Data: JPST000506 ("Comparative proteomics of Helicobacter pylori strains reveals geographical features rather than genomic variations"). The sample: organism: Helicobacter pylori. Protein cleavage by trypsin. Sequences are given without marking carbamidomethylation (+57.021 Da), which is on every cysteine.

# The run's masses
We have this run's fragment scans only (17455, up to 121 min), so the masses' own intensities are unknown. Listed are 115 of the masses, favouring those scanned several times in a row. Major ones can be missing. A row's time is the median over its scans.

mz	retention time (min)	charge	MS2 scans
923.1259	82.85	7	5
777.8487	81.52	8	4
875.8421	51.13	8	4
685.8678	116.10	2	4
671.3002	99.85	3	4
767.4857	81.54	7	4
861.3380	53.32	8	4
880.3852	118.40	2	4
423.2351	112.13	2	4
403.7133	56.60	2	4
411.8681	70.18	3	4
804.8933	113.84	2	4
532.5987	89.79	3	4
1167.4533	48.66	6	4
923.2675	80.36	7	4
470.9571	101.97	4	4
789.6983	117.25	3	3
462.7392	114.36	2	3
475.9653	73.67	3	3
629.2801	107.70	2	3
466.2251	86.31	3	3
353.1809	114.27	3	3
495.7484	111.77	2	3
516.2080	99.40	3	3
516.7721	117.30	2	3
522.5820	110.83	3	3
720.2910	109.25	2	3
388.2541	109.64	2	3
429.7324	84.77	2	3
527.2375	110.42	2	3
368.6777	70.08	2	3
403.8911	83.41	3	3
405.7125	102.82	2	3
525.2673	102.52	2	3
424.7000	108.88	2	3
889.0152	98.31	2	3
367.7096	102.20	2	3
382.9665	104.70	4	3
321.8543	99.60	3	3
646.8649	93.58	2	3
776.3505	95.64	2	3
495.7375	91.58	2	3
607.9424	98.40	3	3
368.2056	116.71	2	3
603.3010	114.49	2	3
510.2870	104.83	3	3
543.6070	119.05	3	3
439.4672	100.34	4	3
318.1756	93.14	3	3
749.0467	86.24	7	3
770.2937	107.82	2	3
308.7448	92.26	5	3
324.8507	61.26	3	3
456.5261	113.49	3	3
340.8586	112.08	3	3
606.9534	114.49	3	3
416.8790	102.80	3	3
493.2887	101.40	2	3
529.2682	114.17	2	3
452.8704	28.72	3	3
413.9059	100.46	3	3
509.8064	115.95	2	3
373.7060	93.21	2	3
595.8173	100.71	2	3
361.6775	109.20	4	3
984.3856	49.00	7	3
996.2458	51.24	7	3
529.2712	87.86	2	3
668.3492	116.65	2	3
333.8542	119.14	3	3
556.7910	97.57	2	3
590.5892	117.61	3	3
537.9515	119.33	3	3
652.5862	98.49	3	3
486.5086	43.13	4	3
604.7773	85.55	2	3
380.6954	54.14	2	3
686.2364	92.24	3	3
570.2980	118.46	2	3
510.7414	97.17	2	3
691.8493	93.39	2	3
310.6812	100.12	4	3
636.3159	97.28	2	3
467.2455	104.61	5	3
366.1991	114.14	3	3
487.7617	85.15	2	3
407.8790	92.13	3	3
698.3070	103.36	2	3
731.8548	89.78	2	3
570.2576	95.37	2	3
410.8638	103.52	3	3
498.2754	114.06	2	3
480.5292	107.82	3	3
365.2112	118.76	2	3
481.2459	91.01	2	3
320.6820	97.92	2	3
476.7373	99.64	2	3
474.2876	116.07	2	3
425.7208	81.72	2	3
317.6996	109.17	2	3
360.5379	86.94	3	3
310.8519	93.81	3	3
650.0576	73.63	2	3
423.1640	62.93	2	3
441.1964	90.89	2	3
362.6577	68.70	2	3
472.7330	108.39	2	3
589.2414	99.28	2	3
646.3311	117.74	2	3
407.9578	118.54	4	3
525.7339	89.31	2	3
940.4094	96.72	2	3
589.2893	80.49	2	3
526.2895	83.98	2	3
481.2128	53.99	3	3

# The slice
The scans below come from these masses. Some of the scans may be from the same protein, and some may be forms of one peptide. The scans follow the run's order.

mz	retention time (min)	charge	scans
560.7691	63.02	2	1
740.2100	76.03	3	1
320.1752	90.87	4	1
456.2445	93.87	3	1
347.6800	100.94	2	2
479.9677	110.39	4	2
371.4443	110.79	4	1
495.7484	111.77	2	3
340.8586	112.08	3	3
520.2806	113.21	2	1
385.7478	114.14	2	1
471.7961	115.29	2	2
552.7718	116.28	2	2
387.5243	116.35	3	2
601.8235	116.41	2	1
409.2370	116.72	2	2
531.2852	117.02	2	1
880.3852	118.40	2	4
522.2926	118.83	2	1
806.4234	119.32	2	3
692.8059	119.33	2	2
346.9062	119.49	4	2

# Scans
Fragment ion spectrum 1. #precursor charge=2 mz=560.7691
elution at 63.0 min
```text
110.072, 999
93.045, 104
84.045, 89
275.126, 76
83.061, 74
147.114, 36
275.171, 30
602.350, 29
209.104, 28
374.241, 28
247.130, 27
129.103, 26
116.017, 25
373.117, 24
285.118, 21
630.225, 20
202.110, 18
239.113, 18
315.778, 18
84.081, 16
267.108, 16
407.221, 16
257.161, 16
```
Peak annotations: 84.05 -> imm E-H2O, 147.11 -> y1, 275.17 -> y2, 602.35 -> y5, 374.24 -> y3, 129.10 -> y1-H2O, 373.12 -> b3-H2O, 630.23 -> b5-H2O, 84.08 -> imm K-NH3, 257.16 -> y2-H2O
Sequence: ENM[Oxidation]QEVVQK
Match confidence: 90%
From: Arginase (rocF, A0A7K1NZK5)

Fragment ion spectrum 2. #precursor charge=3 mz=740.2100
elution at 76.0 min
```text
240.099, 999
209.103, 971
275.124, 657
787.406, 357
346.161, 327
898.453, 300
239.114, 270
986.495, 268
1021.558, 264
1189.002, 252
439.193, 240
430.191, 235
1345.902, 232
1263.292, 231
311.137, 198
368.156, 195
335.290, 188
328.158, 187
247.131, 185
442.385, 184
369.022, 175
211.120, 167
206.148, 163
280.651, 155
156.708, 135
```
Peak annotations: no ion series assigned
Sequence: unidentified

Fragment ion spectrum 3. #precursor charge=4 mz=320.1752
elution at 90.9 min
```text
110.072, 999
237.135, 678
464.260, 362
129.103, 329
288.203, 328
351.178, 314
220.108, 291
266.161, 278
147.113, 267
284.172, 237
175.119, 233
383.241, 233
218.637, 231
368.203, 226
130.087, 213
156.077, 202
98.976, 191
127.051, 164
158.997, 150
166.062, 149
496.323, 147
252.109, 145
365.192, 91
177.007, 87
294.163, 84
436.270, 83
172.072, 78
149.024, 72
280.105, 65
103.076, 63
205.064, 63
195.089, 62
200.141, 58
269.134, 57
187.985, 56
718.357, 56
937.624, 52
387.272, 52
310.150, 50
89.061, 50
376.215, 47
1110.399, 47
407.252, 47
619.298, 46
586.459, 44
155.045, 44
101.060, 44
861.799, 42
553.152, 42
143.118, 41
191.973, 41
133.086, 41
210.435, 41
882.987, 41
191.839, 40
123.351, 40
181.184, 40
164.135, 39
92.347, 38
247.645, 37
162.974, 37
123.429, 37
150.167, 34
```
Peak annotations: 110.07 -> imm H, 237.14 -> b2, 464.26 -> b5, 129.10 -> y1-H2O, 351.18 -> b4, 266.16 -> a3, 147.11 -> y1, 284.17 -> y2, 383.24 -> y3, 130.09 -> y1-NH3, 496.32 -> y4, 252.11 -> internal HGG, 365.19 -> internal HGGI, 436.27 -> a5, 172.07 -> internal GN, 205.06 -> internal M[Oxidation]G, 195.09 -> internal HG
Sequence: VHGGIM[Oxidation]GNIVHK
Match confidence: 99%
From: SLC13 family permease (HGK51_01110, A0ABD7CB56)

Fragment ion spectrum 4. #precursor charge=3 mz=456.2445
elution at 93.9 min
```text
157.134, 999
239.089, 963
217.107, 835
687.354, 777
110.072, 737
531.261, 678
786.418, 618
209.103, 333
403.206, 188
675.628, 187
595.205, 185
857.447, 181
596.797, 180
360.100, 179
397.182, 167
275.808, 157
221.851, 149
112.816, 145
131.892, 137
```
Peak annotations: 157.13 -> a2, 687.35 -> y6, 110.07 -> imm H, 531.26 -> y4, 786.42 -> y7, 209.10 -> internal HA, 403.21 -> y3, 857.45 -> y8, 596.80 -> b12(2+), 397.18 -> internal TSHA
Sequence: ALTSHAVGVQNNR
Match confidence: 99%
From: Flagellin B (flaB, Q07911)

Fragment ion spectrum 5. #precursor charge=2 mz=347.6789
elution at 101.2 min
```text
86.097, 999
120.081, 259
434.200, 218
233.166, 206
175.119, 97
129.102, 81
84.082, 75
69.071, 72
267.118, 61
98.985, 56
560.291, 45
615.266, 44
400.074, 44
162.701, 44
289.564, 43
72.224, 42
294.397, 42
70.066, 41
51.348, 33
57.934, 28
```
Peak annotations: no ion series assigned
Sequence: unassigned

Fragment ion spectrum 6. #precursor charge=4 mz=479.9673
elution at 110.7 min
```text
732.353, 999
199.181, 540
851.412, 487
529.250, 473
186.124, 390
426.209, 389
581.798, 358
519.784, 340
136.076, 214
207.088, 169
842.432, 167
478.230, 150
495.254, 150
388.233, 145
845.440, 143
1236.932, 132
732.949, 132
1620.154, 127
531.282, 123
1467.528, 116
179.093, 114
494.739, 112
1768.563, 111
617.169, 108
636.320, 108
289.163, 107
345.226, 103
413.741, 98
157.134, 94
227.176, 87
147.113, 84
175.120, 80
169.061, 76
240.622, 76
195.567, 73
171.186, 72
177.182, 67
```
Peak annotations: no ion series assigned
Sequence: unidentified

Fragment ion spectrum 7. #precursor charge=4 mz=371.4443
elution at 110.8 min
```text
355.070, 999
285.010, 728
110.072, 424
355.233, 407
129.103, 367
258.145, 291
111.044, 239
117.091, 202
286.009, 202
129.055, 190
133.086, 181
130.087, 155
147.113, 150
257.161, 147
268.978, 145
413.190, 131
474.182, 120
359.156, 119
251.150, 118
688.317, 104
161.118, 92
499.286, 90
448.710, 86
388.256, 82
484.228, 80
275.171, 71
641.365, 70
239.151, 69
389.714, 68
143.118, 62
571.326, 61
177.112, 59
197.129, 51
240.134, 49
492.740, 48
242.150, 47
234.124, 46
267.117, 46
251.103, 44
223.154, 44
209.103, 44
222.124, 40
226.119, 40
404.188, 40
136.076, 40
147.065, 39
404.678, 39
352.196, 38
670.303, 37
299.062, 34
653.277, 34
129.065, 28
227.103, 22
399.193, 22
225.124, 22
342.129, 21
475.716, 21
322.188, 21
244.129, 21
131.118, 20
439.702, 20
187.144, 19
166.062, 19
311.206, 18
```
Peak annotations: 110.07 -> imm H, 129.10 -> y1-H2O, 258.15 -> y2-NH3, 130.09 -> y1-NH3, 147.11 -> y1, 257.16 -> y2-H2O, 413.19 -> b7(2+), 474.18 -> b4, 359.16 -> b3, 688.32 -> b6, 499.29 -> y4-NH3, 448.71 -> b8(2+), 388.26 -> y3, 484.23 -> b9(2+), 275.17 -> y2, 641.37 -> y6-NH3, 389.71 -> y7-NH3(2+), 226.12 -> b2-H2O, 404.19 -> b7-H2O(2+), 404.68 -> b7-NH3(2+), 352.20 -> internal TLH, 670.30 -> b6-H2O, 227.10 -> b2-NH3, 342.13 -> b3-NH3, 475.72 -> b9-NH3(2+), 322.19 -> internal LHA, 244.13 -> b2, 439.70 -> b8-H2O(2+)
Sequence: KDDDTLHAAQLQK
Match confidence: 99%
From: Cyclopropane fatty acid synthase (cfaS, A0AAW8XGQ5)

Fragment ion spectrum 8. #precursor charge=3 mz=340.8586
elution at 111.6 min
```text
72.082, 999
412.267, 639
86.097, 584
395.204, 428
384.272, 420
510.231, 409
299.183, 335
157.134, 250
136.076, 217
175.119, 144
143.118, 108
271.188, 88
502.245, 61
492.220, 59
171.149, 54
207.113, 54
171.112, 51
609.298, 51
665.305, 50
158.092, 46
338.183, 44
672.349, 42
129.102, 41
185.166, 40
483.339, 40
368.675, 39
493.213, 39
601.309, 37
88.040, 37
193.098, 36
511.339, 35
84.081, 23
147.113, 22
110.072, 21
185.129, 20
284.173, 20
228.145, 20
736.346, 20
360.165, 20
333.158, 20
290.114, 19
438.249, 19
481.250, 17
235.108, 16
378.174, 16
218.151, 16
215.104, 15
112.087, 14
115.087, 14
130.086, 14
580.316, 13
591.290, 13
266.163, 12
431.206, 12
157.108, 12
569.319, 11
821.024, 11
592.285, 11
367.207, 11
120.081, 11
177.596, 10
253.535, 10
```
Peak annotations: 72.08 -> imm V, 412.27 -> b4, 86.10 -> imm L/I, 395.20 -> y3, 384.27 -> a4, 510.23 -> y4, 299.18 -> b3, 157.13 -> internal AI-CO, 136.08 -> imm Y, 175.12 -> y1, 271.19 -> a3, 492.22 -> y4-H2O, 609.30 -> y5, 158.09 -> y1-NH3, 338.18 -> y2, 483.34 -> a5, 88.04 -> imm D, 511.34 -> b5, 185.13 -> internal AI, 228.15 -> b2, 378.17 -> y3-NH3, 215.10 -> internal VD, 112.09 -> imm R-NH3, 591.29 -> y5-H2O, 157.11 -> y1-H2O
Sequence: RAAIVDGYR
Match confidence: 99%
From: Lipoprotein (DD776_04525, A0A2A6Z654)

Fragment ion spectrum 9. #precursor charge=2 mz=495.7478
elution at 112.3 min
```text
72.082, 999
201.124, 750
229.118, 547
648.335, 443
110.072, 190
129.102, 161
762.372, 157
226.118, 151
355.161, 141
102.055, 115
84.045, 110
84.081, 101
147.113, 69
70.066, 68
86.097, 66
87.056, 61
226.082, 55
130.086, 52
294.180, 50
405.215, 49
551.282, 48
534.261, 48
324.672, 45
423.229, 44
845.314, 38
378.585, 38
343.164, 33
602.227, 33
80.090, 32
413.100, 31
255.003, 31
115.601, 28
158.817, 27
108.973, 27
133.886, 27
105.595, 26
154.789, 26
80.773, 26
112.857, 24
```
Peak annotations: 72.08 -> imm V, 201.12 -> a2, 229.12 -> b2, 648.34 -> y5, 129.10 -> y1-H2O, 762.37 -> y6, 226.12 -> internal PQ, 355.16 -> internal PQE, 102.06 -> imm E, 84.05 -> imm E-H2O, 84.08 -> imm K-NH3, 147.11 -> y1, 70.07 -> imm P, 87.06 -> imm N, 130.09 -> y1-NH3, 294.18 -> y2, 405.22 -> y3-H2O, 551.28 -> y4, 534.26 -> y4-NH3, 324.67 -> y5(2+), 423.23 -> y3, 343.16 -> b3
Sequence: VENPQEFK
Match confidence: 95%
From: Transcription termination factor Rho (rho, P56466)

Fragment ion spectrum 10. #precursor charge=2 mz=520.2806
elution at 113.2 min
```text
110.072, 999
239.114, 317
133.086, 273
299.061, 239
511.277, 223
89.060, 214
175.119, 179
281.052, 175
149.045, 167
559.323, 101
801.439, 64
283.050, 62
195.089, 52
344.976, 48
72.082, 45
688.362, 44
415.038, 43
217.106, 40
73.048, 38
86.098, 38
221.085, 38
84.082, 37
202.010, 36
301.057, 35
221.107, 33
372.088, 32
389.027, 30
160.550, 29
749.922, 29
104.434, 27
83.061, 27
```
Peak annotations: 110.07 -> imm H, 239.11 -> b2, 511.28 -> prec-H2O(2+), 175.12 -> y1, 559.32 -> y5, 801.44 -> y7, 72.08 -> imm V, 688.36 -> y6, 86.10 -> imm L/I, 221.11 -> b2-H2O
Sequence: HTIEAVVDR
Match confidence: 98%
From: UvrABC system protein A (uvrA, P56474)

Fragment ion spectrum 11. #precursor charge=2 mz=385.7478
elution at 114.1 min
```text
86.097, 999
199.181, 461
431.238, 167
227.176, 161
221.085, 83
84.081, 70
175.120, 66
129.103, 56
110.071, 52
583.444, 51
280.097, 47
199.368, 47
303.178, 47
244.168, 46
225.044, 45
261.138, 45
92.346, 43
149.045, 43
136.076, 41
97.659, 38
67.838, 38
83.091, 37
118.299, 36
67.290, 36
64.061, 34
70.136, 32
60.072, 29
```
Peak annotations: 86.10 -> imm L/I, 199.18 -> a2, 431.24 -> y4, 227.18 -> b2, 175.12 -> y1, 303.18 -> y3
Sequence: IIIQGAR
Match confidence: 50%
From: UvrABC system protein A (uvrA, P56474), if the peptide is right

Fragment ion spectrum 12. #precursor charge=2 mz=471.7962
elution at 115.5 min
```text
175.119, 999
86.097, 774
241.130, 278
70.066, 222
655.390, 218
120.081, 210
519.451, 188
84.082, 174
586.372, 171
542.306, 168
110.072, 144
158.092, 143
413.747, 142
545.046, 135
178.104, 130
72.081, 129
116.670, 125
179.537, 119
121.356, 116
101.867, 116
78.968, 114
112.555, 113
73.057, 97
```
Peak annotations: 175.12 -> y1, 86.10 -> imm L/I, 241.13 -> b2-NH3, 655.39 -> b6, 586.37 -> y5, 542.31 -> b5, 158.09 -> y1-NH3, 72.08 -> imm V
Sequence: TRVNALIR
Match confidence: 95%
From: Lipoprotein (DD776_04525, A0A2A6Z654)

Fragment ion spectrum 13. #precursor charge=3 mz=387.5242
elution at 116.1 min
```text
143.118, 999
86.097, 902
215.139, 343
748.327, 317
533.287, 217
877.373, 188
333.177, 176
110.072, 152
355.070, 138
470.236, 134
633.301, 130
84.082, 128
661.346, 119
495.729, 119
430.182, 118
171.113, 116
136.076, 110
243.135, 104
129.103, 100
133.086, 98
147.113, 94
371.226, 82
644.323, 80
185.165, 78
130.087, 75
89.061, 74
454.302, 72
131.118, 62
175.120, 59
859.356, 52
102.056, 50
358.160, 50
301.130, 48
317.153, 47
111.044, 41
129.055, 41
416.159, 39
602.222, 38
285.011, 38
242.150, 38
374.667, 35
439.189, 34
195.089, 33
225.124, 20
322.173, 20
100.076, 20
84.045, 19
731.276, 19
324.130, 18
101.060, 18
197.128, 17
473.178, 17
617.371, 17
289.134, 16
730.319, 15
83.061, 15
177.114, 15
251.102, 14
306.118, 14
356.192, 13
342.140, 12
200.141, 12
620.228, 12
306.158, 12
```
Peak annotations: 143.12 -> a2, 86.10 -> imm L/I, 215.14 -> internal LE-CO, 748.33 -> y6, 877.37 -> y7, 333.18 -> y3, 110.07 -> imm H, 470.24 -> y4, 633.30 -> y5, 84.08 -> imm K-NH3, 495.73 -> y8(2+), 430.18 -> y7-H2O(2+), 171.11 -> b2, 136.08 -> imm Y, 243.14 -> internal LE, 129.10 -> y1-H2O, 147.11 -> y1, 130.09 -> y1-NH3, 859.36 -> y7-H2O, 102.06 -> imm E, 358.16 -> internal LED, 301.13 -> internal YH, 317.15 -> y5(2+), 416.16 -> internal DYH, 374.67 -> y6(2+), 439.19 -> y7(2+), 195.09 -> internal HG, 225.12 -> internal LE-H2O, 84.05 -> imm E-H2O, 324.13 -> internal HGE, 473.18 -> internal DYHG, 730.32 -> y6-H2O, 306.12 -> internal HGE-H2O
Sequence: AVLEDYHGEK
Match confidence: 99%
From: Isoleucine--tRNA ligase (ileS, P56456)

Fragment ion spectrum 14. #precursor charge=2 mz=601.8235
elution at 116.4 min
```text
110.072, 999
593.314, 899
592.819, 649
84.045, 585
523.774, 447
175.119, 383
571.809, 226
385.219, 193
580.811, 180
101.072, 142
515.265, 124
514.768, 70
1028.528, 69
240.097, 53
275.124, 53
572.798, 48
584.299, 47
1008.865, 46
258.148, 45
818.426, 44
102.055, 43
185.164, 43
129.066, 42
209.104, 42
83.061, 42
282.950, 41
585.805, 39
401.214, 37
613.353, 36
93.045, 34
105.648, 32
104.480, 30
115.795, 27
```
Peak annotations: 593.31 -> prec-NH3(2+), 592.82 -> prec-H2O(2+), 84.05 -> imm E-H2O, 523.77 -> y8(2+), 175.12 -> y1, 385.22 -> b3, 515.27 -> b4-NH3, 514.77 -> b8(2+), 1028.53 -> b8, 818.43 -> y6, 102.06 -> imm E, 401.21 -> y3
Sequence: RIDFNRPER
Match confidence: 85%
From: Uncharacterized protein (EGV97_07840, A0A1V3BLI8)

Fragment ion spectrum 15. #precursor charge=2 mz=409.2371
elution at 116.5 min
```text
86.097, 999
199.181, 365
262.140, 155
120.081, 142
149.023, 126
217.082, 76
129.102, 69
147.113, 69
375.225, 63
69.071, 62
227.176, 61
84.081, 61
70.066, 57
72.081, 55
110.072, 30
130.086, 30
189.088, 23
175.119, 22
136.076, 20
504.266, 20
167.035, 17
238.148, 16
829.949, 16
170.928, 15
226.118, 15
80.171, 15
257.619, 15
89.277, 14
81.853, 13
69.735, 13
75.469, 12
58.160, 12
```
Peak annotations: 86.10 -> imm L/I, 199.18 -> a2, 262.14 -> y2, 217.08 -> internal SE, 129.10 -> y1-H2O, 147.11 -> y1, 375.23 -> y3, 227.18 -> b2, 84.08 -> imm K-NH3, 130.09 -> y1-NH3, 189.09 -> internal SE-CO, 504.27 -> y4
Sequence: IISEIDK
Match confidence: 95%
From: Putative peptidyl-prolyl cis-trans isomerase HP_0175 (HP_0175, P56112) (or a close relative)

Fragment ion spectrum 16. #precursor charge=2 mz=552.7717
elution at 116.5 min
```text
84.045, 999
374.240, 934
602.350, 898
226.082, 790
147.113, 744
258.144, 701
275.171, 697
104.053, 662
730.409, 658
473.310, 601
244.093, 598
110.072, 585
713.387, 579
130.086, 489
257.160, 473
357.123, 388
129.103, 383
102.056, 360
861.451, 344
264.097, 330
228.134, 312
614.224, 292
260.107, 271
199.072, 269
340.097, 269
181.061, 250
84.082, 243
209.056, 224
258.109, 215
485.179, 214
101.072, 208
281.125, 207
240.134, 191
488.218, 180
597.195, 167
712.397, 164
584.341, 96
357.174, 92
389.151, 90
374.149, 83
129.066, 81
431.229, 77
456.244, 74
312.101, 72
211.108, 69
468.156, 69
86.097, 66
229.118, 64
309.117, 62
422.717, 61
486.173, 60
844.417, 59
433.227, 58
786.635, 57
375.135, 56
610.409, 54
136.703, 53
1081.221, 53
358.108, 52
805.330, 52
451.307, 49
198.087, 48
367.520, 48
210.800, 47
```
Relative to scan 1, the neutral mass is about 15.99 Da lighter. Recurring here: that scan's y1, y2, y3 and y5.
Peak annotations: 84.05 -> imm E-H2O, 374.24 -> y3, 602.35 -> y5, 226.08 -> b2-H2O, 147.11 -> y1, 258.14 -> y2-NH3, 275.17 -> y2, 104.05 -> imm M, 730.41 -> y6, 473.31 -> y4, 244.09 -> b2, 713.39 -> y6-NH3, 130.09 -> y1-NH3, 257.16 -> y2-H2O, 357.12 -> b3-H2O, 129.10 -> y1-H2O, 102.06 -> a1, 861.45 -> y7, 228.13 -> internal VQ, 614.22 -> b5-H2O, 260.11 -> internal MQ, 84.08 -> imm K-NH3, 258.11 -> internal QE, 485.18 -> b4-H2O, 101.07 -> imm Q, 488.22 -> internal MQEV, 712.40 -> y6-H2O, 584.34 -> y5-H2O, 389.15 -> internal MQE, 374.15 -> internal NMQ, 431.23 -> y7(2+), 456.24 -> internal QEVV, 211.11 -> internal EV-H2O, 229.12 -> internal EV, 422.72 -> y7-NH3(2+), 844.42 -> y7-NH3, 375.14 -> b3, 358.11 -> b3-NH3
Sequence: ENMQEVVQK
Match confidence: 99%
From: Arginase (rocF, A0A7K1NZK5)

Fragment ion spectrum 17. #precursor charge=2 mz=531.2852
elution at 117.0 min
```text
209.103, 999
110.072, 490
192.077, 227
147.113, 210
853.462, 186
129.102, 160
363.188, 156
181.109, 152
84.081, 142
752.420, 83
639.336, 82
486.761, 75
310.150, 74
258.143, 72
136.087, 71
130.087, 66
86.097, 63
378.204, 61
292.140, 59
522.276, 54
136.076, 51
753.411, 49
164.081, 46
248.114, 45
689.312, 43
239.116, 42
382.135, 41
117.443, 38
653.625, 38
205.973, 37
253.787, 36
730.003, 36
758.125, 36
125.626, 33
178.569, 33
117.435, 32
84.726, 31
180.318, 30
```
Peak annotations: 209.10 -> b2, 110.07 -> imm H, 147.11 -> y1, 853.46 -> y7, 129.10 -> y1-H2O, 363.19 -> y3, 181.11 -> a2, 84.08 -> imm K-NH3, 752.42 -> y6, 639.34 -> y5, 486.76 -> y8-H2O(2+), 310.15 -> b3, 258.14 -> y2-H2O, 130.09 -> y1-NH3, 86.10 -> imm L/I, 378.20 -> internal TLY, 292.14 -> b3-H2O, 522.28 -> prec-H2O(2+), 136.08 -> imm Y, 239.12 -> internal HT
Sequence: AHTLYISEK
Match confidence: 99%
From: PZ8b (C2842_05150, A0AAC8SB44)

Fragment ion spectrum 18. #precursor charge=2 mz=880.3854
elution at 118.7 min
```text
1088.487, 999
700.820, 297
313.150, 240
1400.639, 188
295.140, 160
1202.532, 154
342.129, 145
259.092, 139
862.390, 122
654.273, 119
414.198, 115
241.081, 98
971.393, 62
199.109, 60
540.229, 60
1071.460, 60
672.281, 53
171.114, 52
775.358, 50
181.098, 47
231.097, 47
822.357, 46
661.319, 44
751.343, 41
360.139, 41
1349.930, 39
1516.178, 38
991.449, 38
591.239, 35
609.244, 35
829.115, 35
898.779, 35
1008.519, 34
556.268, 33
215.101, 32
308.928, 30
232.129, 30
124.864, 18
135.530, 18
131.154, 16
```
Peak annotations: 1088.49 -> y10, 700.82 -> y13(2+), 313.15 -> internal PTN, 1400.64 -> y13, 295.14 -> internal PTN-H2O, 1202.53 -> y11, 342.13 -> b3-H2O, 259.09 -> b2, 862.39 -> y8, 654.27 -> b6-H2O, 414.20 -> internal TPTN, 241.08 -> b2-H2O, 199.11 -> internal TP, 540.23 -> b5-H2O, 1071.46 -> y10-NH3, 672.28 -> b6, 171.11 -> internal TP-CO, 775.36 -> y7, 181.10 -> internal TP-H2O, 231.10 -> a2, 661.32 -> y6, 751.34 -> y14(2+), 360.14 -> b3, 215.10 -> y2-NH3, 232.13 -> y2
Sequence: EETPTNPESNKGDENV
Match confidence: 99%
From: NADH-quinone oxidoreductase subunit I (nuoI, O25858)

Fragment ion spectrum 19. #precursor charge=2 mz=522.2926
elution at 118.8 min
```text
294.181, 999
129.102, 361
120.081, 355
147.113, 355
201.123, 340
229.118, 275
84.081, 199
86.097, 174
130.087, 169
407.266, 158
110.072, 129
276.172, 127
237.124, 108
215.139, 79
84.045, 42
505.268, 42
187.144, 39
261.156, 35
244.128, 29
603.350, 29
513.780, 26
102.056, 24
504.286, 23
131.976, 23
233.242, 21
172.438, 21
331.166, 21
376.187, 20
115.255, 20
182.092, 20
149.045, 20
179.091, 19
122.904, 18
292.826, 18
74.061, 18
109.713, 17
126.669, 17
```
Peak annotations: no ion series assigned
Sequence: not identified

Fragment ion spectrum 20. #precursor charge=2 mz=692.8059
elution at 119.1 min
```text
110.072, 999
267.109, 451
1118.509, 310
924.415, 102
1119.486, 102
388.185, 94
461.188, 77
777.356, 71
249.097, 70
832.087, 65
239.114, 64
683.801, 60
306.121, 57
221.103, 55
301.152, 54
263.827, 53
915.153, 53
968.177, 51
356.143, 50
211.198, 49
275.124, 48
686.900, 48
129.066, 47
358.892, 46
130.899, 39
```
Peak annotations: 110.07 -> imm H, 267.11 -> b2, 1118.51 -> y11, 924.42 -> y9, 388.19 -> y4, 461.19 -> b4, 777.36 -> y8, 249.10 -> b2-H2O, 239.11 -> a2, 683.80 -> prec-H2O(2+), 306.12 -> b3-H2O, 301.15 -> y3
Sequence: HEGHFGFNASN[Ammonia-loss]GK
Match confidence: 35%
From: Chaperonin GroEL (groEL, P42383), if the peptide is right

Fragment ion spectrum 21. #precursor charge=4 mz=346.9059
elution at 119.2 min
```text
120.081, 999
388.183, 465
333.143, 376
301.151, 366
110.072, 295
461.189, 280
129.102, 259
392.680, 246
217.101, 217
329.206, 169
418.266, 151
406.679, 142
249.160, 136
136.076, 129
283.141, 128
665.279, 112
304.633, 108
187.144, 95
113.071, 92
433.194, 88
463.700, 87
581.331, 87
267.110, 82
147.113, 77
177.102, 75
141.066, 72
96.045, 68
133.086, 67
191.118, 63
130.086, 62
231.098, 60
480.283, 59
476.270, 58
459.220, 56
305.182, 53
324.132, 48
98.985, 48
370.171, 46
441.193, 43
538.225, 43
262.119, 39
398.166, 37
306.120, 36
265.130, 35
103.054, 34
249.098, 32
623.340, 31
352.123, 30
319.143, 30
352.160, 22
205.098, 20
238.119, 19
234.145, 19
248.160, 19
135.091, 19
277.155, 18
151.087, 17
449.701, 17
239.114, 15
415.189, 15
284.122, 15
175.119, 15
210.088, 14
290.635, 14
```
Peak annotations: 120.08 -> imm F, 388.18 -> y4, 333.14 -> b6(2+), 301.15 -> y3, 110.07 -> imm H, 461.19 -> b4, 129.10 -> y1-H2O, 406.68 -> b7(2+), 283.14 -> y3-H2O, 665.28 -> b6, 304.63 -> b5(2+), 433.19 -> a4, 463.70 -> b8(2+), 267.11 -> b2, 147.11 -> y1, 177.10 -> internal FG-CO, 130.09 -> y1-NH3, 231.10 -> b4(2+), 459.22 -> y5, 324.13 -> b3, 370.17 -> y4-H2O, 262.12 -> internal FN, 306.12 -> b3-H2O, 249.10 -> b2-H2O, 352.16 -> y7-NH3(2+), 205.10 -> internal FG, 239.11 -> a2, 284.12 -> y3-NH3
Sequence: HEGHFGFNASN[Ammonia-loss]GK
Match confidence: 75%
From: Chaperonin GroEL (groEL, P42383), if the peptide is right

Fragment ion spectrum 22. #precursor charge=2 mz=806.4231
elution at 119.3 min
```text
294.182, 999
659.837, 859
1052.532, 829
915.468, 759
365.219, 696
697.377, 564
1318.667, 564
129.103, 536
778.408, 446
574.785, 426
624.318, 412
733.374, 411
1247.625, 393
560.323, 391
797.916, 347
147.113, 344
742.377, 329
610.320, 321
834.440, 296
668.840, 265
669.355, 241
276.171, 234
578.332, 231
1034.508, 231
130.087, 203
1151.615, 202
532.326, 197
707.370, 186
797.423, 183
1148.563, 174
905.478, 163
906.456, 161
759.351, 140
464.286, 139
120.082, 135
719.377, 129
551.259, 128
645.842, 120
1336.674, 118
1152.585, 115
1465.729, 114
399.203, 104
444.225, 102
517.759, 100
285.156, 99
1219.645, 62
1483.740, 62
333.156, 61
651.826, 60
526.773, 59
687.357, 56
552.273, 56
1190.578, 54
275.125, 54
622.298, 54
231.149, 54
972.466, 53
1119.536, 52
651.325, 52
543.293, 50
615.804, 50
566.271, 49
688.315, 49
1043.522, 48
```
Peak annotations: 294.18 -> y2, 659.84 -> b12(2+), 1052.53 -> y9, 915.47 -> y8, 365.22 -> y3, 697.38 -> b6, 1318.67 -> b12, 129.10 -> y1-H2O, 778.41 -> y7, 574.79 -> b10(2+), 624.32 -> b11(2+), 733.37 -> b13(2+), 1247.63 -> b11, 560.32 -> b5, 797.92 -> prec-NH3(2+), 147.11 -> y1, 742.38 -> y13(2+), 834.44 -> b7, 668.84 -> y12(2+), 276.17 -> b2, 578.33 -> y5, 1034.51 -> b9, 130.09 -> y1-NH3, 1151.62 -> y10, 532.33 -> a5, 707.37 -> y6, 797.42 -> prec-H2O(2+), 1148.56 -> b10, 905.48 -> b8, 464.29 -> y4, 120.08 -> imm F, 1336.67 -> y12, 1465.73 -> b13, 444.23 -> b4-NH3, 517.76 -> b9(2+), 285.16 -> internal GQV, 1483.74 -> y13, 333.16 -> internal FGQ, 651.83 -> b12-NH3(2+) 13C, 526.77 -> y9(2+), 275.13 -> internal HH, 651.33 -> b12-NH3(2+), 543.29 -> b5-NH3, 615.80 -> b11-NH3(2+), 566.27 -> b10-NH3(2+)
Sequence: KFGQVHHAENVAFK
Match confidence: 99%
From: HugZ family heme oxygenase (HG562_01845, A0AAE7TS34)

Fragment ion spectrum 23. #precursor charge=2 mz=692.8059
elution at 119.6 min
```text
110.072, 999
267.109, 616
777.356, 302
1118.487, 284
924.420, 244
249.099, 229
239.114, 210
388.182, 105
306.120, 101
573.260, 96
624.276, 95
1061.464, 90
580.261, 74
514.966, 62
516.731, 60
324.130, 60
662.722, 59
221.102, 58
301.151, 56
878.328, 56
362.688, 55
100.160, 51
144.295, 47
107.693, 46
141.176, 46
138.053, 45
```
Peak annotations: 110.07 -> imm H, 267.11 -> b2, 777.36 -> y8, 924.42 -> y9, 249.10 -> b2-H2O, 239.11 -> a2, 388.18 -> y4, 306.12 -> b3-H2O, 573.26 -> y6, 624.28 -> y12(2+), 324.13 -> b3, 301.15 -> y3
Sequence: HEGHFGFNASN[Ammonia-loss]GK
Match confidence: 70%
From: Chaperonin GroEL (groEL, P42383), if the peptide is right

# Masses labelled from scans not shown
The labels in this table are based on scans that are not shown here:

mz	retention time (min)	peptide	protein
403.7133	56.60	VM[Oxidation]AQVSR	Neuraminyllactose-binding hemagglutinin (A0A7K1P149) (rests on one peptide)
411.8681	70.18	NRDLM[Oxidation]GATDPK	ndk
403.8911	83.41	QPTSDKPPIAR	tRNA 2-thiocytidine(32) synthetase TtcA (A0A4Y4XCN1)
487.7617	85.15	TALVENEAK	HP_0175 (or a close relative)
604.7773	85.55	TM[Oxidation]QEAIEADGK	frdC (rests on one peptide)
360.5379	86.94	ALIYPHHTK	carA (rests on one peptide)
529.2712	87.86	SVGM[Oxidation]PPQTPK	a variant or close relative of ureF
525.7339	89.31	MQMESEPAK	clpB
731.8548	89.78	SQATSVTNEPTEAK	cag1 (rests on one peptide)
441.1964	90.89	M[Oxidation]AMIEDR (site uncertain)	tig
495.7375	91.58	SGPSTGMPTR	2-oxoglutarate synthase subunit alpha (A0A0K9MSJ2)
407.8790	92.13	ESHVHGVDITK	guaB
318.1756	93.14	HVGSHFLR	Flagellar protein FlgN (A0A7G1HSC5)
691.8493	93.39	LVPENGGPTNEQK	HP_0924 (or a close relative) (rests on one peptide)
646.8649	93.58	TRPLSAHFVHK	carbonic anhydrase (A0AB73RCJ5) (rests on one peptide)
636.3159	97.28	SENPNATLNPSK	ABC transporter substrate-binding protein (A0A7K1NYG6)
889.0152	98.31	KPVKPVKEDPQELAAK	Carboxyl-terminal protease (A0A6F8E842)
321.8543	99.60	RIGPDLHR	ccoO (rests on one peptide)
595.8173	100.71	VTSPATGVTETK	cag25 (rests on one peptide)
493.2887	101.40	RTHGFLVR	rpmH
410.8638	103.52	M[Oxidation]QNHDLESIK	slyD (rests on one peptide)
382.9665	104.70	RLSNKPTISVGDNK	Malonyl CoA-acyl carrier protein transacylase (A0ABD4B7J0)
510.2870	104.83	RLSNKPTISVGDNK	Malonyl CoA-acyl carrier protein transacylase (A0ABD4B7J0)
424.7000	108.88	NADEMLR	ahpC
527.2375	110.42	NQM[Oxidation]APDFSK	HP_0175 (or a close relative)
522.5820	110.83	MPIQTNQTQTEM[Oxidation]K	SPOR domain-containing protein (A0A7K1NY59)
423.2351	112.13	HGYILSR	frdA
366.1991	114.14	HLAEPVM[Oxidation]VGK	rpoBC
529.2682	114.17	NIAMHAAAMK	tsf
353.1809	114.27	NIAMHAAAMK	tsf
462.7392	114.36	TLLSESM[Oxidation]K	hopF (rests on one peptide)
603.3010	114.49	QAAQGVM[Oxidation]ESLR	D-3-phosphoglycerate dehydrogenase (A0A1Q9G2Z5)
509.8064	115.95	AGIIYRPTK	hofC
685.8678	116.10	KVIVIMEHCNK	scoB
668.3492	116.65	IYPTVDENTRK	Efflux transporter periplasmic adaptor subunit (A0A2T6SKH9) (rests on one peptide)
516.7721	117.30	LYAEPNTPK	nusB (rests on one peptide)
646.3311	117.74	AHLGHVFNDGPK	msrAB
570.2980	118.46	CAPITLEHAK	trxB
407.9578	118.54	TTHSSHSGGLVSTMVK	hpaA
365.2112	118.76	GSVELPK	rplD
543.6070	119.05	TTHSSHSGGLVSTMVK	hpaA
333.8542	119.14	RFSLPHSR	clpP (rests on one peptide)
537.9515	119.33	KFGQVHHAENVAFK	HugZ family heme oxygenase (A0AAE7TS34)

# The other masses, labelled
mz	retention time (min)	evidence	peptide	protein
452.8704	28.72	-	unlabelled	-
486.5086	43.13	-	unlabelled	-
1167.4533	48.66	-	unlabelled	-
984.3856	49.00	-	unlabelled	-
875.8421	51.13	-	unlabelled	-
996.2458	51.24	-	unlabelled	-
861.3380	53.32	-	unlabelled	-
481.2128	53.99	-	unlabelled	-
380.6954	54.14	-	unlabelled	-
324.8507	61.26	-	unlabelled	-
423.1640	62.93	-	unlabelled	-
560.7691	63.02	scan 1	ENM[Oxidation]QEVVQK	rocF
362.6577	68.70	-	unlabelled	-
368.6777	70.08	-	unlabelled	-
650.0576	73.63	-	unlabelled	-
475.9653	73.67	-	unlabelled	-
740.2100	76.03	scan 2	unlabelled	-
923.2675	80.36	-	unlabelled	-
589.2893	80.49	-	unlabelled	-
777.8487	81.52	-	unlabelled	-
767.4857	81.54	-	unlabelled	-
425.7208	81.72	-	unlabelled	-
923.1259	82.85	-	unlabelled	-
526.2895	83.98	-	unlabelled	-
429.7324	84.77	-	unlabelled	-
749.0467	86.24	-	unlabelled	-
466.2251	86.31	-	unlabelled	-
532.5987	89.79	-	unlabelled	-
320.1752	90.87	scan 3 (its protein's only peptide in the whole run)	VHGGIM[Oxidation]GNIVHK	SLC13 family permease (A0ABD7CB56) (rests on one peptide)
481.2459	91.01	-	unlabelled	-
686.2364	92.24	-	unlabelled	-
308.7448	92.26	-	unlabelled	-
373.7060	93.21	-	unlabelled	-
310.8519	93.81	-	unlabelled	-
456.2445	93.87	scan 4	ALTSHAVGVQNNR	flaB
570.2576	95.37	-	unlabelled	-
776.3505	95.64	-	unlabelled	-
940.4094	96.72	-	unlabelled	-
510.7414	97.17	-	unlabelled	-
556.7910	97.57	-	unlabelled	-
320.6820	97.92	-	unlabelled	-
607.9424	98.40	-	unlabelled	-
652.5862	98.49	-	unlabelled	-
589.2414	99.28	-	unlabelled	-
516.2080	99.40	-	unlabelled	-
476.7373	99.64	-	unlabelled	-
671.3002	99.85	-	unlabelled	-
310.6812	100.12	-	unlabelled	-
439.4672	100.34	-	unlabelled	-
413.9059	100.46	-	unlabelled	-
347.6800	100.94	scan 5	unlabelled	-
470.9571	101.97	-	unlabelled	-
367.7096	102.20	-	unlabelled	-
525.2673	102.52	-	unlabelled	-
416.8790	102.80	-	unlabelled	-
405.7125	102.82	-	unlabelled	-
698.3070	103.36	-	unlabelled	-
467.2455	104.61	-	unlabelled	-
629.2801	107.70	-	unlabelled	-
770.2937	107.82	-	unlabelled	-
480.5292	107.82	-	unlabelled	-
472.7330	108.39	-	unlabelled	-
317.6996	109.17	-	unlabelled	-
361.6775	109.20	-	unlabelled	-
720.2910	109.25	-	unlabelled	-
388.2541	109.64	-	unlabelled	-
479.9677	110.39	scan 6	unlabelled	-
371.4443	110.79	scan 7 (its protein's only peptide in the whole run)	KDDDTLHAAQLQK	cfaS (rests on one peptide)
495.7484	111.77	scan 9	VENPQEFK	rho
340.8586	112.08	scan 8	RAAIVDGYR	Lipoprotein (A0A2A6Z654)
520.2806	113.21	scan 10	HTIEAVVDR	uvrA
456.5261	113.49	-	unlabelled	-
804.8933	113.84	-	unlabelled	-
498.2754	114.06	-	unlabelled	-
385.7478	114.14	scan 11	IIIQGAR (only a guess)	uvrA, if the peptide is right
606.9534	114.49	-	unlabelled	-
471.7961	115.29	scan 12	TRVNALIR	Lipoprotein (A0A2A6Z654)
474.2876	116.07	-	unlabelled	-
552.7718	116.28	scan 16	ENMQEVVQK	rocF
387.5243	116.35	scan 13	AVLEDYHGEK	ileS
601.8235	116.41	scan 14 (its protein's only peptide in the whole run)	RIDFNRPER	Uncharacterized protein (A0A1V3BLI8) (rests on one peptide)
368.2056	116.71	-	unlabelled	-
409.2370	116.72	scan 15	IISEIDK	HP_0175 (or a close relative)
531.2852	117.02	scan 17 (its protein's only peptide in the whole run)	AHTLYISEK	PZ8b (A0AAC8SB44) (rests on one peptide)
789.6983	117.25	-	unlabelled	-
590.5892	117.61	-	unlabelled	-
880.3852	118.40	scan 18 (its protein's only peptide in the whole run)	EETPTNPESNKGDENV	nuoI (rests on one peptide)
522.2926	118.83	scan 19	unlabelled	-
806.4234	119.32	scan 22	KFGQVHHAENVAFK	HugZ family heme oxygenase (A0AAE7TS34)
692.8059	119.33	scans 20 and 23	HEGHFGFNASN[Ammonia-loss]GK (uncertain)	groEL, if the peptide is right
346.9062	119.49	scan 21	HEGHFGFNASN[Ammonia-loss]GK (uncertain)	groEL, if the peptide is right

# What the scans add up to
- Scans 8 and 12: 2 peptides of Lipoprotein (DD776_04525, A0A2A6Z654). These scans cover residues 121-129 and 158-165 of its 201 residues.